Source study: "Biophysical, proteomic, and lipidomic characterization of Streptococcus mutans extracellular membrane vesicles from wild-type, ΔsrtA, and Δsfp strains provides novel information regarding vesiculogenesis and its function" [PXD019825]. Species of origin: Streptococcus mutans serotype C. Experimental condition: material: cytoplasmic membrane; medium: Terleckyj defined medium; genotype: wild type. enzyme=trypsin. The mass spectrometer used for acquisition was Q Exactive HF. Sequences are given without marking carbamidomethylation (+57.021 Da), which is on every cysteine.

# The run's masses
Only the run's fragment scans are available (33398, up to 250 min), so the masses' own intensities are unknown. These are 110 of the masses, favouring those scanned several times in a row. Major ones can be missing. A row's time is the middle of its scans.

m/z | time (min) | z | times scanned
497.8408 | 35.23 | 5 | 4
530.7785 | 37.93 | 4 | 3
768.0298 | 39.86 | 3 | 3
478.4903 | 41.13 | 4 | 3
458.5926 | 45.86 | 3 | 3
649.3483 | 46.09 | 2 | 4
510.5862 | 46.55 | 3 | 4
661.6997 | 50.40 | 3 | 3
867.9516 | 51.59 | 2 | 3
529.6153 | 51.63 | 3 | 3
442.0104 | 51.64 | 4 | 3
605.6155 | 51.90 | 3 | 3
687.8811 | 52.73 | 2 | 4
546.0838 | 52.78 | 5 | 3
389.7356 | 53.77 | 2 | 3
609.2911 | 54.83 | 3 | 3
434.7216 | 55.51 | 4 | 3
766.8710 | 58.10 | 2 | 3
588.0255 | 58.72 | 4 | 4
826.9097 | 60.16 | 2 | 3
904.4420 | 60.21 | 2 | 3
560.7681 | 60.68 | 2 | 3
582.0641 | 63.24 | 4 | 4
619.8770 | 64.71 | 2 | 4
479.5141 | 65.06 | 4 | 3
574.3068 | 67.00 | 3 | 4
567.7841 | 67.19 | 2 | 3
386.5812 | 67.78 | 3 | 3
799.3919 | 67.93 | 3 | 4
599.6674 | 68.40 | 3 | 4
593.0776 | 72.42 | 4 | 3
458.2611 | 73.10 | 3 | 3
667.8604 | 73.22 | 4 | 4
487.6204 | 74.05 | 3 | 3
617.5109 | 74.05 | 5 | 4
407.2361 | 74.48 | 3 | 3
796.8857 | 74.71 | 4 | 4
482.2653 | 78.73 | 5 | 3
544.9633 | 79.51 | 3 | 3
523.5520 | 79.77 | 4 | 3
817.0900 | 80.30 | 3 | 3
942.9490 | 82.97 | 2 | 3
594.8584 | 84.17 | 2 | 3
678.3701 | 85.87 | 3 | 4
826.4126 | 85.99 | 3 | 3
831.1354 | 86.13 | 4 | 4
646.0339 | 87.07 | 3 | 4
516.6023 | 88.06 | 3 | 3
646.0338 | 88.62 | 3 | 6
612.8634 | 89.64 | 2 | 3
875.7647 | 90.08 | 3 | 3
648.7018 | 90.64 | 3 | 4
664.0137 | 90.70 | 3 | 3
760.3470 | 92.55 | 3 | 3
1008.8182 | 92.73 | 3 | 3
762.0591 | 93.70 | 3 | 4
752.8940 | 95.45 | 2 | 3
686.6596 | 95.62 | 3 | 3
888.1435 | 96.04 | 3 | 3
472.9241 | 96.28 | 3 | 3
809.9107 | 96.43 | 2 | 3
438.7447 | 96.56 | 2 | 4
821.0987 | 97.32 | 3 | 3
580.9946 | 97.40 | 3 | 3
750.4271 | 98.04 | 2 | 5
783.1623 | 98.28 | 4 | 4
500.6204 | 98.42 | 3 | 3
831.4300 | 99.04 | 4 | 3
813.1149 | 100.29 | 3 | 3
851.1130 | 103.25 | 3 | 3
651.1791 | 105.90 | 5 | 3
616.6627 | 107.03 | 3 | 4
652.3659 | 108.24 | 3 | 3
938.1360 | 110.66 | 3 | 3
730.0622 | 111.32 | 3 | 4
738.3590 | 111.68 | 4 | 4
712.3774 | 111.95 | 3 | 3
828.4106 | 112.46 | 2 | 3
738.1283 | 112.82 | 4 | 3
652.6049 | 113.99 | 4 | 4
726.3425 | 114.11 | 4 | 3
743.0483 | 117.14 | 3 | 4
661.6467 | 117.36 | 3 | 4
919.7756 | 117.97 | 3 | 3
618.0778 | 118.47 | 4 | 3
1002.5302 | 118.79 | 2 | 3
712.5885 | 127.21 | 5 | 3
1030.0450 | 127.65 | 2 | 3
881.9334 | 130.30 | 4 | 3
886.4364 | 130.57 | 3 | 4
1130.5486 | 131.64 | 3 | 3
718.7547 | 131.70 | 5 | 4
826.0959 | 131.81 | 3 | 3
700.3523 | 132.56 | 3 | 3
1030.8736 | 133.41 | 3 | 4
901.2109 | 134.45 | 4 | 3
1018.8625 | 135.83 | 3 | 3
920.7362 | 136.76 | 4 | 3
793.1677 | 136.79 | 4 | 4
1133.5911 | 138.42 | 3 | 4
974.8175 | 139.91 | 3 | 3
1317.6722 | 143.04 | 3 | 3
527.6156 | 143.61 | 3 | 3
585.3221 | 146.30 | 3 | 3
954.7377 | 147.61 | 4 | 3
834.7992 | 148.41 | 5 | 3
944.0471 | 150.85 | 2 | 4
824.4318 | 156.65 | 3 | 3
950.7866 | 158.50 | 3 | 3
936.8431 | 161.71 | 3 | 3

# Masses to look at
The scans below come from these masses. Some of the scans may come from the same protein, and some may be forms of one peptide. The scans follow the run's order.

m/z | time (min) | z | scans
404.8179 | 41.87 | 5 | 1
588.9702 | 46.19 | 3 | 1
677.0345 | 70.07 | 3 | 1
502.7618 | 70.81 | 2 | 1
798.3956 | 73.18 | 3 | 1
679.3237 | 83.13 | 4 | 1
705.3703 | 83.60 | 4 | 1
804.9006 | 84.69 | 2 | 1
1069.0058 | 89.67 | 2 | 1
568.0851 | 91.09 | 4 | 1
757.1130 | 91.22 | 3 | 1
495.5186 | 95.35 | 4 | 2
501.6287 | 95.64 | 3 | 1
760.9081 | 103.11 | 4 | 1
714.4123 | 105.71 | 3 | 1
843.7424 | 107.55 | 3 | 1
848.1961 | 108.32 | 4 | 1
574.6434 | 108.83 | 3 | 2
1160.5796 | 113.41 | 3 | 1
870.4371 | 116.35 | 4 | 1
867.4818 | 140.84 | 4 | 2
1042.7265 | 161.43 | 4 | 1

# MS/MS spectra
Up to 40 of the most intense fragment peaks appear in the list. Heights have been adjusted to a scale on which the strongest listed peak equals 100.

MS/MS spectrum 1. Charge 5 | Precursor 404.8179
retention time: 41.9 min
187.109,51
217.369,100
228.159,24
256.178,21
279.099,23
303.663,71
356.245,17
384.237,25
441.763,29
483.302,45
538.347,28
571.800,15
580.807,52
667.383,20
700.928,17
Candidates, best first: {"VRQVYDVYDSKEHLLR": "90%"}
Protein: Exodeoxyribonuclease 7 large subunit (xseA, Q8DVB5)
Ion assignments:
187.109,51 none
217.369,100 none
228.159,24 none
256.178,21 b2
279.099,23 internal YD
303.663,71 none
356.245,17 a3
384.237,25 b3
441.763,29 y7^2
483.302,45 b4
538.347,28 y4
571.800,15 y9-18^2
580.807,52 y9^2
667.383,20 none
700.928,17 none

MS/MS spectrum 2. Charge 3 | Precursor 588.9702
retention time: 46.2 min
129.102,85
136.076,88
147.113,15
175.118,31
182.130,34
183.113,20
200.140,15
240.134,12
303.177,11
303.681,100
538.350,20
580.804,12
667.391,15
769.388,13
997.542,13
Candidates, best first: {"QVYDVYDSKEHLLR": "90%"}
Protein: Exodeoxyribonuclease 7 large subunit (xseA, Q8DVB5)
Ion assignments:
129.102,85 none
136.076,88 immonium Y
147.113,15 none
175.118,31 y1
182.130,34 none
183.113,20 none
200.140,15 a2
240.134,12 none
303.177,11 none
303.681,100 none
538.350,20 y4
580.804,12 y9^2
667.391,15 y5
769.388,13 y12^2
997.542,13 y8

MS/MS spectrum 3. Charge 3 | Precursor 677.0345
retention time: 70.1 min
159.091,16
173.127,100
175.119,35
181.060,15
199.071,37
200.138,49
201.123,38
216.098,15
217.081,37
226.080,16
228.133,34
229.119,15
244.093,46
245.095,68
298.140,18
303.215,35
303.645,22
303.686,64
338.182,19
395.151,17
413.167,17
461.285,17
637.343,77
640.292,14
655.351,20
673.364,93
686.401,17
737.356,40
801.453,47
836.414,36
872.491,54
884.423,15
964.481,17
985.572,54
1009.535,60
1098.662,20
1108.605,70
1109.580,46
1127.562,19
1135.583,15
Candidates, best first: {"QDVSEVATTILAKPDKWK": "90%"}
Protein: NAD(P)-binding domain-containing protein (SMU_796, Q8DUU7)
Ion assignments:
159.091,16 immonium W
173.127,100 none
175.119,35 none
181.060,15 none
199.071,37 none
200.138,49 none
201.123,38 none
216.098,15 a2
217.081,37 none
226.080,16 b2-18
228.133,34 none
229.119,15 none
244.093,46 b2
245.095,68 none
298.140,18 none
303.215,35 none
303.645,22 none
303.686,64 none
338.182,19 none
395.151,17 none
413.167,17 b4-17
461.285,17 y3
637.343,77 none
640.292,14 b6-18
655.351,20 y5-18
673.364,93 y5
686.401,17 y12^2
737.356,40 none
801.453,47 y6
836.414,36 none
872.491,54 y7
884.423,15 none
964.481,17 none
985.572,54 y8
1009.535,60 none
1098.662,20 y9
1108.605,70 none
1109.580,46 none
1127.562,19 none
1135.583,15 none

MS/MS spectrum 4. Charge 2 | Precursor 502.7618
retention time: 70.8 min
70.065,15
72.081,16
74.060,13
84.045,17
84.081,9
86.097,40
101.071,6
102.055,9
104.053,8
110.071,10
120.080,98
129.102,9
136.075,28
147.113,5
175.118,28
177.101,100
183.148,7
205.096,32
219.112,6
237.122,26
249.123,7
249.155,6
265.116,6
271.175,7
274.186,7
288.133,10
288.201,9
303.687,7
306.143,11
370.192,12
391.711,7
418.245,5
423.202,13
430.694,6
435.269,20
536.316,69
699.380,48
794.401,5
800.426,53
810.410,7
Candidates, best first: {"GFTYTFLR": "99%"}
Protein: NAD(P)-binding domain-containing protein (SMU_796, Q8DUU7)
Ion assignments:
70.065,15 none
72.081,16 none
74.060,13 immonium T
84.045,17 none
84.081,9 none
86.097,40 immonium L/I
101.071,6 none
102.055,9 none
104.053,8 none
110.071,10 none
120.080,98 immonium F
129.102,9 none
136.075,28 immonium Y
147.113,5 none
175.118,28 y1
177.101,100 a2
183.148,7 none
205.096,32 b2
219.112,6 none
237.122,26 internal TY-28
249.123,7 internal FT
249.155,6 none
265.116,6 internal TY
271.175,7 y2-17
274.186,7 none
288.133,10 b3-18
288.201,9 y2
303.687,7 none
306.143,11 b3
370.192,12 none
391.711,7 y6-18^2
418.245,5 y3-17
423.202,13 none
430.694,6 none
435.269,20 y3
536.316,69 y4
699.380,48 y5
794.401,5 none
800.426,53 y6
810.410,7 none

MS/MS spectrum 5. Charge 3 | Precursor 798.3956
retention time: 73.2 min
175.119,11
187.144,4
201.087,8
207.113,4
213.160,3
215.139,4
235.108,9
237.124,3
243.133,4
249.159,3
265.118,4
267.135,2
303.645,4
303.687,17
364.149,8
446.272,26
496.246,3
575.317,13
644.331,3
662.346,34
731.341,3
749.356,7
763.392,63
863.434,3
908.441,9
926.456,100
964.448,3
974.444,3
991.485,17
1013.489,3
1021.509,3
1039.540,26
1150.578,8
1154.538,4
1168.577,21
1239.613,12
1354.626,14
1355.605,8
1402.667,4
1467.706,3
Candidates, best first: {"AGKNYNTLEYAEIYTSEGTLR": "99%"}
Protein: Gfo/Idh/MocA family oxidoreductase (IGS65_001655, A0AAX1K433)
Ion assignments:
175.119,11 y1
187.144,4 internal TL-28
201.087,8 internal AE
207.113,4 internal YA-28
213.160,3 none
215.139,4 internal TL
235.108,9 internal YA
237.124,3 internal YT-28
243.133,4 internal LE
249.159,3 none
265.118,4 internal YT
267.135,2 none
303.645,4 none
303.687,17 none
364.149,8 internal EYA
446.272,26 y4
496.246,3 b9^2
575.317,13 y5
644.331,3 y6-18
662.346,34 y6
731.341,3 b7-18
749.356,7 b7
763.392,63 y7
863.434,3 none
908.441,9 y8-18
926.456,100 y8
964.448,3 none
974.444,3 b17^2
991.485,17 b9
1013.489,3 none
1021.509,3 none
1039.540,26 y9
1150.578,8 y10-18
1154.538,4 b10
1168.577,21 y10
1239.613,12 y11
1354.626,14 b12
1355.605,8 none
1402.667,4 y12
1467.706,3 b13

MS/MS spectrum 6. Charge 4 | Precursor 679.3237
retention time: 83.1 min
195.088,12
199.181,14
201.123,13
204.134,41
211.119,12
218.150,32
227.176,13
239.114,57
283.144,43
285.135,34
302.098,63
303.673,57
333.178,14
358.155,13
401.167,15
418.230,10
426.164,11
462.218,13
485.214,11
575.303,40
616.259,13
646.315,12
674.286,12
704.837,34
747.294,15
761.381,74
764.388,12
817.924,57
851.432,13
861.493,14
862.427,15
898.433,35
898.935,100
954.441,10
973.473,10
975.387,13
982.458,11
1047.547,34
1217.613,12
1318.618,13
Candidates, best first: {"HFAEMMNNKNEVIYQTWLEDAK with an M+3 precursor": "85%", "HFAEMMNNKN[+0.9840]EVIYQTWLEDAK with an M+2 precursor": "10%"}
Protein: Gfo/Idh/MocA family oxidoreductase (IGS65_001655, A0AAX1K433)
Ion assignments under the best match:
195.088,12 none
199.181,14 none
201.123,13 y2-17
204.134,41 none
211.119,12 none
218.150,32 y2
227.176,13 none
239.114,57 none
283.144,43 none
285.135,34 b2
302.098,63 none
303.673,57 none
333.178,14 y3
358.155,13 none
401.167,15 none
418.230,10 none
426.164,11 none
462.218,13 y4
485.214,11 b4
575.303,40 y5
616.259,13 b5
646.315,12 none
674.286,12 none
704.837,34 none
747.294,15 b6
761.381,74 y6
764.388,12 none
817.924,57 none
851.432,13 none
861.493,14 none
862.427,15 y7
898.433,35 none
898.935,100 none
954.441,10 none
973.473,10 y8-17
975.387,13 b8
982.458,11 none
1047.547,34 none
1217.613,12 none
1318.618,13 none

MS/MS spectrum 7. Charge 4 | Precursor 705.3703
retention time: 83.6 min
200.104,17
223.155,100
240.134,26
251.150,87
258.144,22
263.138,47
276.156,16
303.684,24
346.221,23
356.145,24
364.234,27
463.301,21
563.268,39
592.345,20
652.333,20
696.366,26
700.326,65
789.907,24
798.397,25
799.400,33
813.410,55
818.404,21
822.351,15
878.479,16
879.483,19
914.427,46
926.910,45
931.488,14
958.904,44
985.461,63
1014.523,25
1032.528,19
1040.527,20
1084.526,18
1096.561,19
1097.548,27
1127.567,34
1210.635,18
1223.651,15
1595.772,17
Candidates, best first: {"HIIVEKPAFSTPEELSNIIHSAEEK": "99%"}
Protein: Gfo/Idh/MocA family oxidoreductase (IGS65_001655, A0AAX1K433)
Ion assignments:
200.104,17 none
223.155,100 a2
240.134,26 none
251.150,87 b2
258.144,22 y2-18
263.138,47 none
276.156,16 y2
303.684,24 none
346.221,23 b3-18
356.145,24 internal PEE
364.234,27 b3
463.301,21 b4
563.268,39 y5
592.345,20 b5
652.333,20 none
696.366,26 none
700.326,65 y6
789.907,24 b14^2
798.397,25 y14^2
799.400,33 none
813.410,55 y7
818.404,21 none
822.351,15 none
878.479,16 none
879.483,19 none
914.427,46 none
926.910,45 none
931.488,14 none
958.904,44 none
985.461,63 none
1014.523,25 none
1032.528,19 none
1040.527,20 y9
1084.526,18 none
1096.561,19 none
1097.548,27 none
1127.567,34 y10
1210.635,18 none
1223.651,15 none
1595.772,17 y14
Further peaks fit a co-eluting peptide: IATMKGDTITVADFYNEVK [z=3] - 652.33 -> y5 | 799.40 -> y6 | 818.40 -> b8 | 914.43 -> y7 | 931.49 -> b9 | 985.46 -> y8 | 1084.53 -> y9

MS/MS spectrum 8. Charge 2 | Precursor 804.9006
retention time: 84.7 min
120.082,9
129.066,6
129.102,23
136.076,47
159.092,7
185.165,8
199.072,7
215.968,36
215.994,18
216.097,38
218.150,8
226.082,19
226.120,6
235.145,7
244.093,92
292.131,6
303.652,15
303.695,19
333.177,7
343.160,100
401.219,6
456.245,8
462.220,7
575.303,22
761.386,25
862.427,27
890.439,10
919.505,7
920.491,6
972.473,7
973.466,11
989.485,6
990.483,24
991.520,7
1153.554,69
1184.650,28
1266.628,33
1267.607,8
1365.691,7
Candidates, best first: {"NEVIYQTWLEDAK": "99%"}
Protein: Gfo/Idh/MocA family oxidoreductase (IGS65_001655, A0AAX1K433)
Ion assignments:
120.082,9 none
129.066,6 none
129.102,23 y1-18
136.076,47 immonium Y
159.092,7 immonium W
185.165,8 none
199.072,7 none
215.968,36 none
215.994,18 none
216.097,38 a2
218.150,8 y2
226.082,19 b2-18
226.120,6 none
235.145,7 none
244.093,92 b2
292.131,6 internal YQ
303.652,15 none
303.695,19 none
333.177,7 y3
343.160,100 b3
401.219,6 internal TWL
456.245,8 b4
462.220,7 y4
575.303,22 y5
761.386,25 y6
862.427,27 y7
890.439,10 none
919.505,7 none
920.491,6 none
972.473,7 y8-18
973.466,11 y8-17
989.485,6 none
990.483,24 y8
991.520,7 none
1153.554,69 y9
1184.650,28 none
1266.628,33 y10
1267.607,8 none
1365.691,7 y11

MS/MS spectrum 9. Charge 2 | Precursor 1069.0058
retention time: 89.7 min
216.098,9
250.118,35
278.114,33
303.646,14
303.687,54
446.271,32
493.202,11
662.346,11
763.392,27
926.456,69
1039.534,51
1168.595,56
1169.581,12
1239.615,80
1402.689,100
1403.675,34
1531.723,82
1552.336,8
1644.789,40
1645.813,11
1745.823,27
Against scan 5, the neutral mass is about 256.17 Da lighter. The peaks in common include that scan's y4, y6, y7, y8, y9, y11 and y12.
Candidates, best first: {"NYNTLEYAEIYTSEGTLR": "99%"}
Protein: Gfo/Idh/MocA family oxidoreductase (IGS65_001655, A0AAX1K433)
Ion assignments:
216.098,9 internal NT
250.118,35 a2
278.114,33 b2
303.646,14 none
303.687,54 none
446.271,32 y4
493.202,11 b4
662.346,11 y6
763.392,27 y7
926.456,69 y8
1039.534,51 y9
1168.595,56 none
1169.581,12 none
1239.615,80 y11
1402.689,100 y12
1403.675,34 none
1531.723,82 y13
1552.336,8 none
1644.789,40 y14
1645.813,11 none
1745.823,27 none

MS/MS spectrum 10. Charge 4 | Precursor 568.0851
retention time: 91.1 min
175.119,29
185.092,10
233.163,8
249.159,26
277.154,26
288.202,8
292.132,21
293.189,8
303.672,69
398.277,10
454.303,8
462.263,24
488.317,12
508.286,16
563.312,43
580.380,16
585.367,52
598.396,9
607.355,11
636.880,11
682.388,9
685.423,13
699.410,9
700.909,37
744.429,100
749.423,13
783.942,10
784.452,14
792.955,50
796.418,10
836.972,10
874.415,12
Candidates, best first: {"KIGVVTSPSGAVIRDIITTVSR": "90%"}
Protein: Exodeoxyribonuclease 7 large subunit (xseA, Q8DVB5)
Ion assignments:
175.119,29 y1
185.092,10 internal SP
233.163,8 none
249.159,26 none
277.154,26 none
288.202,8 none
292.132,21 none
293.189,8 none
303.672,69 none
398.277,10 b4
454.303,8 none
462.263,24 y4
488.317,12 none
508.286,16 none
563.312,43 y5
580.380,16 b6-18
585.367,52 none
598.396,9 b6
607.355,11 none
636.880,11 y11^2
682.388,9 none
685.423,13 b7
699.410,9 none
700.909,37 y13^2
744.429,100 y14^2
749.423,13 none
783.942,10 y15-18^2
784.452,14 y15-17^2
792.955,50 y15^2
796.418,10 none
836.972,10 none
874.415,12 none

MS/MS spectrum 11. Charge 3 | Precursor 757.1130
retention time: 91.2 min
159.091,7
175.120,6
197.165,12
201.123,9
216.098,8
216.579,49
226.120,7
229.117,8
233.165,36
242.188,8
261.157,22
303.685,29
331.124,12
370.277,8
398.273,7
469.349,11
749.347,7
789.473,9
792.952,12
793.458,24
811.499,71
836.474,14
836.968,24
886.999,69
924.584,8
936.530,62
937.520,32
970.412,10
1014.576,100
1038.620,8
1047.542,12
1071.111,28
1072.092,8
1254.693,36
Same neutral mass as scan 10, at another charge and at about the same time. The peaks in common include that scan's b4, y1 and y15^2.
Candidates, best first: {"KIGVVTSPSGAVIRDIITTVSR": "90%"}
Protein: Exodeoxyribonuclease 7 large subunit (xseA, Q8DVB5)
Ion assignments:
159.091,7 none
175.120,6 y1
197.165,12 none
201.123,9 internal VT
216.098,8 internal SGA
216.579,49 none
226.120,7 none
229.117,8 internal DI
233.165,36 none
242.188,8 b2
261.157,22 none
303.685,29 none
331.124,12 none
370.277,8 none
398.273,7 b4
469.349,11 none
749.347,7 none
789.473,9 y7
792.952,12 y15^2
793.458,24 none
811.499,71 none
836.474,14 y16^2
836.968,24 none
886.999,69 y17^2
924.584,8 none
936.530,62 y18^2
937.520,32 none
970.412,10 none
1014.576,100 y20^2
1038.620,8 none
1047.542,12 none
1071.111,28 y21^2
1072.092,8 none
1254.693,36 none

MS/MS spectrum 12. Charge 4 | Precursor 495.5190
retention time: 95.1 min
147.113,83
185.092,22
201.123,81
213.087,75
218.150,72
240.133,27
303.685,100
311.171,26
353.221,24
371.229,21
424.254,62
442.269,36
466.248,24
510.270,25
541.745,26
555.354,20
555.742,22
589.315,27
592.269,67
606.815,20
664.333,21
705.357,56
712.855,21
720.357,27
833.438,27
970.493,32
Candidates, best first: {"EKLALPDIEHLMLEEAK": "99%"}
Protein: Gfo/Idh/MocA family oxidoreductase (IGS65_001655, A0AAX1K433)
Ion assignments:
147.113,83 y1
185.092,22 internal PD-28
201.123,81 y2-17
213.087,75 internal PD
218.150,72 y2
240.133,27 b2-18
303.685,100 none
311.171,26 none
353.221,24 b3-18
371.229,21 b3
424.254,62 b4-18
442.269,36 b4
466.248,24 none
510.270,25 none
541.745,26 none
555.354,20 b5
555.742,22 none
589.315,27 y5
592.269,67 internal PDIEH
606.815,20 y10^2
664.333,21 y11^2
705.357,56 internal PDIEHL
712.855,21 y12^2
720.357,27 y6
833.438,27 y7
970.493,32 y8

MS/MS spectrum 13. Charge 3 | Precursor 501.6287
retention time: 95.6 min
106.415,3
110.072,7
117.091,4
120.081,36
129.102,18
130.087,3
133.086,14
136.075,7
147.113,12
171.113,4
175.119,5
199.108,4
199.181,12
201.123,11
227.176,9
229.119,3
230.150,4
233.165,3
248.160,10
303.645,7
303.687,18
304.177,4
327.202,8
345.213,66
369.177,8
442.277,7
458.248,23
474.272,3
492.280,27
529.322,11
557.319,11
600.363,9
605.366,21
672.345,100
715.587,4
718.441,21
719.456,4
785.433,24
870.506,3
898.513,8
Candidates, best first: {"RFPGVDILLFPTK": "99%"}
Protein: Exodeoxyribonuclease 7 large subunit (xseA, Q8DVB5)
Ion assignments:
106.415,3 none
110.072,7 none
117.091,4 none
120.081,36 immonium F
129.102,18 y1-18
130.087,3 y1-17
133.086,14 none
136.075,7 none
147.113,12 y1
171.113,4 internal PT-28
175.119,5 none
199.108,4 internal PT
199.181,12 internal IL-28
201.123,11 internal DI-28
227.176,9 internal IL
229.119,3 internal DI
230.150,4 y2-18
233.165,3 none
248.160,10 y2
303.645,7 none
303.687,18 none
304.177,4 b2
327.202,8 y3-18
345.213,66 y3
369.177,8 internal PGVD
442.277,7 none
458.248,23 b4
474.272,3 y4-18
492.280,27 y4
529.322,11 a5
557.319,11 b5
600.363,9 none
605.366,21 y5
672.345,100 b6
715.587,4 none
718.441,21 none
719.456,4 none
785.433,24 b7
870.506,3 none
898.513,8 b8

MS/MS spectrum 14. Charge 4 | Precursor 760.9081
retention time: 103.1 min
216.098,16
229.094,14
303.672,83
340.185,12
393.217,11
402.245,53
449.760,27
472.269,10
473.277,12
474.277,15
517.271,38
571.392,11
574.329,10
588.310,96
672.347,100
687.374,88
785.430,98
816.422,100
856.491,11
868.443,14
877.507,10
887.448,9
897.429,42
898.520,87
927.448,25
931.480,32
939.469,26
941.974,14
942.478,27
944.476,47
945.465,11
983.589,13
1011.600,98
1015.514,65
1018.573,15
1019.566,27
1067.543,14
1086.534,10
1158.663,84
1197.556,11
Relative to scan 13, the neutral mass is about 1537.74 Da heavier. The peaks in common include scan 13's b6, b7 and b8.
Candidates, best first: {"RFPGVDILLFPTKVQGEGAAQEVADNIR": "99%"}
Protein: Exodeoxyribonuclease 7 large subunit (xseA, Q8DVB5)
Ion assignments:
216.098,16 none
229.094,14 none
303.672,83 none
340.185,12 none
393.217,11 b7^2
402.245,53 y3
449.760,27 b8^2
472.269,10 none
473.277,12 none
474.277,15 none
517.271,38 y4
571.392,11 none
574.329,10 none
588.310,96 y5
672.347,100 b6
687.374,88 y6
785.430,98 b7
816.422,100 y7
856.491,11 b15^2
868.443,14 none
877.507,10 none
887.448,9 none
897.429,42 none
898.520,87 b8
927.448,25 y8-17
931.480,32 none
939.469,26 none
941.974,14 y18^2
942.478,27 y18^2+i
944.476,47 y8
945.465,11 none
983.589,13 none
1011.600,98 b9
1015.514,65 y9
1018.573,15 none
1019.566,27 none
1067.543,14 none
1086.534,10 y10
1158.663,84 b10
1197.556,11 none

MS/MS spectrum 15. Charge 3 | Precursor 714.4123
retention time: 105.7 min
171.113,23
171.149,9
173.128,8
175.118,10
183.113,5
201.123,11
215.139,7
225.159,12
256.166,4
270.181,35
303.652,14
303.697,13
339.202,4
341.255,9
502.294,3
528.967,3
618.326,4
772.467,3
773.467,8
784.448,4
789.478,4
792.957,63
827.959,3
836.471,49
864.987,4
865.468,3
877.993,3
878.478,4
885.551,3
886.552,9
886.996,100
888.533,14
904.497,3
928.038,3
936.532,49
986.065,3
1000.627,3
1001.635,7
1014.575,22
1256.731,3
Relative to scan 10, this peptide measures about 128.10 Da lighter. The peaks in common include that scan's y1 and y15^2. Shifted by that mass: that scan's b4 to 270.18 (b3 here).
Candidates, best first: {"IGVVTSPSGAVIRDIITTVSR": "90%"}
Protein: Exodeoxyribonuclease 7 large subunit (xseA, Q8DVB5)
Ion assignments:
171.113,23 b2
171.149,9 none
173.128,8 internal VT-28
175.118,10 y1
183.113,5 internal VT-18
201.123,11 internal VT
215.139,7 internal IT
225.159,12 none
256.166,4 internal GVV
270.181,35 b3
303.652,14 none
303.697,13 none
339.202,4 none
341.255,9 none
502.294,3 none
528.967,3 none
618.326,4 none
772.467,3 none
773.467,8 none
784.448,4 y15-17^2
789.478,4 y7
792.957,63 y15^2
827.959,3 y16-17^2
836.471,49 y16^2
864.987,4 none
865.468,3 none
877.993,3 y17-18^2
878.478,4 y17-17^2
885.551,3 none
886.552,9 none
886.996,100 y17^2
888.533,14 none
904.497,3 none
928.038,3 none
936.532,49 y18^2
986.065,3 y19^2
1000.627,3 none
1001.635,7 none
1014.575,22 y20^2
1256.731,3 none

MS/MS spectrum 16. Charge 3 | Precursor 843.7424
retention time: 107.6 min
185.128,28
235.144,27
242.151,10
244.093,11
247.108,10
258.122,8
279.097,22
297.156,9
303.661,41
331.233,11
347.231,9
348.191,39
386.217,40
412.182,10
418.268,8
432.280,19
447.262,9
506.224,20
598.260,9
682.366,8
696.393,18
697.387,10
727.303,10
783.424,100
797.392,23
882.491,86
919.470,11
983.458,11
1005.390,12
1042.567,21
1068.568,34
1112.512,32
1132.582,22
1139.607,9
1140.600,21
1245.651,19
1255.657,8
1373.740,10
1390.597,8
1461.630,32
Candidates, best first: {"KAWPAQDWEYDAWVSTYTAIK": "99%"}
Protein: NAD(P)-binding domain-containing protein (SMU_796, Q8DUU7)
Ion assignments:
185.128,28 none
235.144,27 none
242.151,10 none
244.093,11 internal QD
247.108,10 none
258.122,8 internal AW
279.097,22 internal YD
297.156,9 internal PAQ
303.661,41 none
331.233,11 y3
347.231,9 none
348.191,39 none
386.217,40 b3
412.182,10 internal PAQD
418.268,8 none
432.280,19 y4
447.262,9 none
506.224,20 none
598.260,9 internal PAQDW
682.366,8 b6
696.393,18 y6
697.387,10 none
727.303,10 internal PAQDWE
783.424,100 y7
797.392,23 b7
882.491,86 y8
919.470,11 none
983.458,11 none
1005.390,12 none
1042.567,21 none
1068.568,34 y9
1112.512,32 b9
1132.582,22 none
1139.607,9 y10
1140.600,21 none
1245.651,19 none
1255.657,8 none
1373.740,10 none
1390.597,8 b11
1461.630,32 b12
Further peaks fit a co-eluting peptide: ALYVLQDAGLIKLNVSGDELATVK [z=3] - 185.13 -> b2 | 347.23 -> y3 | 348.19 -> b3 | 418.27 -> y4 | 447.26 -> b4 | 919.47 -> y9 | 1132.58 -> y11

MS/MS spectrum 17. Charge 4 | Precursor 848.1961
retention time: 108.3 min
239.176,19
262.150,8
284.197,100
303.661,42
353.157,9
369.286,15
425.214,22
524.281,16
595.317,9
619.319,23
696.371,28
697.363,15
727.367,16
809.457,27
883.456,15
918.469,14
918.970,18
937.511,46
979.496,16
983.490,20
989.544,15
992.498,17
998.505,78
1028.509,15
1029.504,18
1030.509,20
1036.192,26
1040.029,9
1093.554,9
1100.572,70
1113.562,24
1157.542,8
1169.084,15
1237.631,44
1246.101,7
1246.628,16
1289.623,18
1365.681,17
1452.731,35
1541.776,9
Candidates, best first: {"LGIIGTGSISHQFIEAAQ[+0.9840]LSQHYQLTAVYSR": "85%", "LGIIGTGSISHQFIEAAQLSQ[+0.9840]HYQLTAVYSR": "5%"}
Protein: Gfo/Idh/MocA family oxidoreductase (IGS65_001655, A0AAX1K433)
Ion assignments under the best match:
239.176,19 none
262.150,8 y2
284.197,100 b3
303.661,42 none
353.157,9 internal SHQ
369.286,15 none
425.214,22 y3
524.281,16 y4
595.317,9 y5
619.319,23 y10^2
696.371,28 y6
697.363,15 none
727.367,16 none
809.457,27 y7
883.456,15 y15^2
918.469,14 none
918.970,18 y16^2
937.511,46 y8
979.496,16 y26^3
983.490,20 y17^2
989.544,15 none
992.498,17 none
998.505,78 y27^3
1028.509,15 none
1029.504,18 none
1030.509,20 none
1036.192,26 y28^3
1040.029,9 y18^2
1093.554,9 none
1100.572,70 y9
1113.562,24 y19^2
1157.542,8 none
1169.084,15 y20-17^2
1237.631,44 y10
1246.101,7 y21^2
1246.628,16 none
1289.623,18 y22^2
1365.681,17 y11
1452.731,35 y12
1541.776,9 none

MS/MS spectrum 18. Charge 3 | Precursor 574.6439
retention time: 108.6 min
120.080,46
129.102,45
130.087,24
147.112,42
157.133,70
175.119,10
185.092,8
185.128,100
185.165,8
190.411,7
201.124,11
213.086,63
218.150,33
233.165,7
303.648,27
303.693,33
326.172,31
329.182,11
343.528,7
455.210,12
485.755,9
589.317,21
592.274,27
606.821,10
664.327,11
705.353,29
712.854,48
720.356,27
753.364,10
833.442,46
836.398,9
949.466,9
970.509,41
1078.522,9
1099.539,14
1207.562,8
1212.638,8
Against scan 12, the neutral mass is about 257.14 Da lighter. Shared peaks include scan 12's y2, y5, y6, y7, y8, y10^2, y11^2 and y12^2. Moved by the same mass: scan 12's b4 to 185.13 (b2 here).
Candidates, best first: {"LALPDIEHLMLEEAK": "99%"}
Protein: Gfo/Idh/MocA family oxidoreductase (IGS65_001655, A0AAX1K433)
Ion assignments:
120.080,46 none
129.102,45 y1-18
130.087,24 y1-17
147.112,42 y1
157.133,70 a2
175.119,10 none
185.092,8 internal PD-28
185.128,100 b2
185.165,8 none
190.411,7 none
201.124,11 y2-17
213.086,63 internal PD
218.150,33 y2
233.165,7 none
303.648,27 none
303.693,33 none
326.172,31 internal LPD
329.182,11 y3-18
343.528,7 none
455.210,12 internal PDIE
485.755,9 y8^2
589.317,21 y5
592.274,27 internal PDIEH
606.821,10 y10^2
664.327,11 y11^2
705.353,29 internal PDIEHL
712.854,48 y12^2
720.356,27 y6
753.364,10 none
833.442,46 y7
836.398,9 none
949.466,9 none
970.509,41 y8
1078.522,9 none
1099.539,14 y9
1207.562,8 none
1212.638,8 y10

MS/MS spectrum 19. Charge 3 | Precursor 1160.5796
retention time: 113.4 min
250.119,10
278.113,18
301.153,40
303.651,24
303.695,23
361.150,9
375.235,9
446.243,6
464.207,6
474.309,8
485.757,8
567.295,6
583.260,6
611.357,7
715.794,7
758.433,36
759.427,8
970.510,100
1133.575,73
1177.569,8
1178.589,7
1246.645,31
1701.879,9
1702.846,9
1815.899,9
Candidates, best first: {"SVNYTATQLENTIDLNGNGNLIYPDFHVSIR with an M+1 precursor": "60%", "SVNYTATQLENTIDLN[+0.9840]GNGNLIYPDFHVSIR": "10%", "SVNYTATQLENTIDLNGN[+0.9840]GNLIYPDFHVSIR": "10%"}
Protein: Gfo/Idh/MocA family oxidoreductase (IGS65_001655, A0AAX1K433)
Ion assignments under the best match:
250.119,10 internal NY-28
278.113,18 internal NY
301.153,40 b3
303.651,24 none
303.695,23 none
361.150,9 none
375.235,9 y3
446.243,6 none
464.207,6 b4
474.309,8 y4
485.757,8 y8^2
567.295,6 y9^2
583.260,6 none
611.357,7 y5
715.794,7 none
758.433,36 y6
759.427,8 none
970.510,100 y8
1133.575,73 y9
1177.569,8 none
1178.589,7 none
1246.645,31 y10
1701.879,9 y15
1702.846,9 none
1815.899,9 y16

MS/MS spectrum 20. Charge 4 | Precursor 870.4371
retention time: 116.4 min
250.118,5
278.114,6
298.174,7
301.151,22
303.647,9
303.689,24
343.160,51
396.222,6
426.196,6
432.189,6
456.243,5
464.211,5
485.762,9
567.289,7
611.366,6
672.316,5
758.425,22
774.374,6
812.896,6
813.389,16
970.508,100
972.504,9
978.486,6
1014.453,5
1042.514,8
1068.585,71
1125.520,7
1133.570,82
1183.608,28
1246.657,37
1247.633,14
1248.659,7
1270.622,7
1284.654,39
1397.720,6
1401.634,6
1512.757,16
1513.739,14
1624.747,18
Candidates, best first: {"SVNYTATQLENTIDLNGNGNLIYPDFHVSIR": "90%"}
Protein: Gfo/Idh/MocA family oxidoreductase (IGS65_001655, A0AAX1K433)
Ion assignments:
250.118,5 internal NY-28
278.114,6 internal NY
298.174,7 none
301.151,22 b3
303.647,9 none
303.689,24 none
343.160,51 internal DLN
396.222,6 none
426.196,6 none
432.189,6 none
456.243,5 internal IDLN
464.211,5 b4
485.762,9 y8^2
567.289,7 y9^2
611.366,6 y5
672.316,5 none
758.425,22 y6
774.374,6 none
812.896,6 none
813.389,16 none
970.508,100 y8
972.504,9 none
978.486,6 b9
1014.453,5 none
1042.514,8 none
1068.585,71 none
1125.520,7 none
1133.570,82 y9
1183.608,28 none
1246.657,37 y10
1247.633,14 none
1248.659,7 none
1270.622,7 none
1284.654,39 none
1397.720,6 none
1401.634,6 none
1512.757,16 none
1513.739,14 none
1624.747,18 none

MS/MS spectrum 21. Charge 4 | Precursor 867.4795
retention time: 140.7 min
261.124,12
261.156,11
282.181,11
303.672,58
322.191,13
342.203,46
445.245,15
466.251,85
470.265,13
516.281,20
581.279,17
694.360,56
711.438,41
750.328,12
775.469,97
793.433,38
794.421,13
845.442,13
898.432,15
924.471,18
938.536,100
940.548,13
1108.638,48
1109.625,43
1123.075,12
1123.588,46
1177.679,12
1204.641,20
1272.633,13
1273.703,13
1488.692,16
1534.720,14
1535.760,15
Candidates, best first: {"DLLAGKLPN[+0.9840]VFSDKFSGGALVDLGIYPIYAAIK": "85%", "DLLAGKLPNVFSDKFSGGALVDLGIYPIYAAIK with an M+1 precursor": "5%"}
Protein: Gfo/Idh/MocA family oxidoreductase (IGS65_001655, A0AAX1K433)
Ion assignments under the best match:
261.124,12 internal YP
261.156,11 none
282.181,11 none
303.672,58 none
322.191,13 none
342.203,46 b3
445.245,15 internal PIYA
466.251,85 none
470.265,13 b5
516.281,20 internal PIYAA
581.279,17 none
694.360,56 none
711.438,41 b7
750.328,12 none
775.469,97 y7
793.433,38 none
794.421,13 none
845.442,13 none
898.432,15 none
924.471,18 b18^2
938.536,100 y8
940.548,13 none
1108.638,48 y10
1109.625,43 none
1123.075,12 none
1123.588,46 b22^2
1177.679,12 none
1204.641,20 none
1272.633,13 none
1273.703,13 none
1488.692,16 none
1534.720,14 none
1535.760,15 none

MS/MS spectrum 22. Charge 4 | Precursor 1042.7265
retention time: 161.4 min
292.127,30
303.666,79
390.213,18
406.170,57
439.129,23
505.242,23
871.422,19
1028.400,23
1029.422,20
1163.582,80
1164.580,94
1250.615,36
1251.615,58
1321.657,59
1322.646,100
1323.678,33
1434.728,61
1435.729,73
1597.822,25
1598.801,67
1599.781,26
Candidates, best first: {"YQNIACYDMLDDFFNDAFDVLYIASPNALHFEHAK": "60%"}
Protein: Gfo/Idh/MocA family oxidoreductase (IGS65_001655, A0AAX1K433), if the peptide is right
Ion assignments:
292.127,30 b2
303.666,79 none
390.213,18 none
406.170,57 b3
439.129,23 none
505.242,23 none
871.422,19 none
1028.400,23 b8
1029.422,20 none
1163.582,80 y10
1164.580,94 y10+i
1250.615,36 y11
1251.615,58 y22-17^2
1321.657,59 y12
1322.646,100 none
1323.678,33 none
1434.728,61 y13
1435.729,73 y13+i
1597.822,25 y14
1598.801,67 none
1599.781,26 none

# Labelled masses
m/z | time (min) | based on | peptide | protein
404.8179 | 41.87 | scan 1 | VRQVYDVYDSKEHLLR | xseA
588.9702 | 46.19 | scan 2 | QVYDVYDSKEHLLR | xseA
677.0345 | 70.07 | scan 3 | QDVSEVATTILAKPDKWK | NAD(P)-binding domain-containing protein (Q8DUU7)
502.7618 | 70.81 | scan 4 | GFTYTFLR | NAD(P)-binding domain-containing protein (Q8DUU7)
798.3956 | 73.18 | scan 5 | AGKNYNTLEYAEIYTSEGTLR | Gfo/Idh/MocA family oxidoreductase (A0AAX1K433)
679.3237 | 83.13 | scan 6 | HFAEMMNNKNEVIYQTWLEDAK with an M+3 precursor | Gfo/Idh/MocA family oxidoreductase (A0AAX1K433)
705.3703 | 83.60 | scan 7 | HIIVEKPAFSTPEELSNIIHSAEEK | Gfo/Idh/MocA family oxidoreductase (A0AAX1K433)
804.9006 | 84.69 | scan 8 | NEVIYQTWLEDAK | Gfo/Idh/MocA family oxidoreductase (A0AAX1K433)
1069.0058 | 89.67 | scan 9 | NYNTLEYAEIYTSEGTLR | Gfo/Idh/MocA family oxidoreductase (A0AAX1K433)
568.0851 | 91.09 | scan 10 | KIGVVTSPSGAVIRDIITTVSR | xseA
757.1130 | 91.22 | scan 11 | KIGVVTSPSGAVIRDIITTVSR | xseA
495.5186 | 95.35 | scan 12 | EKLALPDIEHLMLEEAK | Gfo/Idh/MocA family oxidoreductase (A0AAX1K433)
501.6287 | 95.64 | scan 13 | RFPGVDILLFPTK | xseA
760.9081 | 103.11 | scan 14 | RFPGVDILLFPTKVQGEGAAQEVADNIR | xseA
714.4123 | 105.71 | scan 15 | IGVVTSPSGAVIRDIITTVSR | xseA
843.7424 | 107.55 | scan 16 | KAWPAQDWEYDAWVSTYTAIK | NAD(P)-binding domain-containing protein (Q8DUU7)
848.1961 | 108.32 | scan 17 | LGIIGTGSISHQFIEAAQ[+0.9840]LSQHYQLTAVYSR (site uncertain) | Gfo/Idh/MocA family oxidoreductase (A0AAX1K433)
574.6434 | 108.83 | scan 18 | LALPDIEHLMLEEAK | Gfo/Idh/MocA family oxidoreductase (A0AAX1K433)
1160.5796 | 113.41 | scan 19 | SVNYTATQLENTIDLNGNGNLIYPDFHVSIR with an M+1 precursor (uncertain) | Gfo/Idh/MocA family oxidoreductase (A0AAX1K433)
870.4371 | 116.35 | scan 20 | SVNYTATQLENTIDLNGNGNLIYPDFHVSIR | Gfo/Idh/MocA family oxidoreductase (A0AAX1K433)
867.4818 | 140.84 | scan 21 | DLLAGKLPN[+0.9840]VFSDKFSGGALVDLGIYPIYAAIK | Gfo/Idh/MocA family oxidoreductase (A0AAX1K433)
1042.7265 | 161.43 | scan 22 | YQNIACYDMLDDFFNDAFDVLYIASPNALHFEHAK (uncertain) | Gfo/Idh/MocA family oxidoreductase (A0AAX1K433), if the peptide is right

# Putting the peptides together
- Scans 1, 2, 10, 11, 13, 14 and 15: 6 peptides of Exodeoxyribonuclease 7 large subunit (xseA, Q8DVB5). These scans cover residues 137-186 and 327-342 of its 447 residues.
- Scans 3, 4 and 16: 3 peptides of NAD(P)-binding domain-containing protein (SMU_796, Q8DUU7). These scans cover residues 126-133, 166-183 and 227-247 of its 277 residues.
- Scans 5, 6, 7, 8, 9, 12, 17, 18, 19, 20 and 21: 10 peptides of Gfo/Idh/MocA family oxidoreductase (IGS65_001655, A0AAX1K433). These scans cover residues 4-34, 88-112, 156-188, 195-246 and 266-304 of its 326 residues. Scan 22 may belong here too.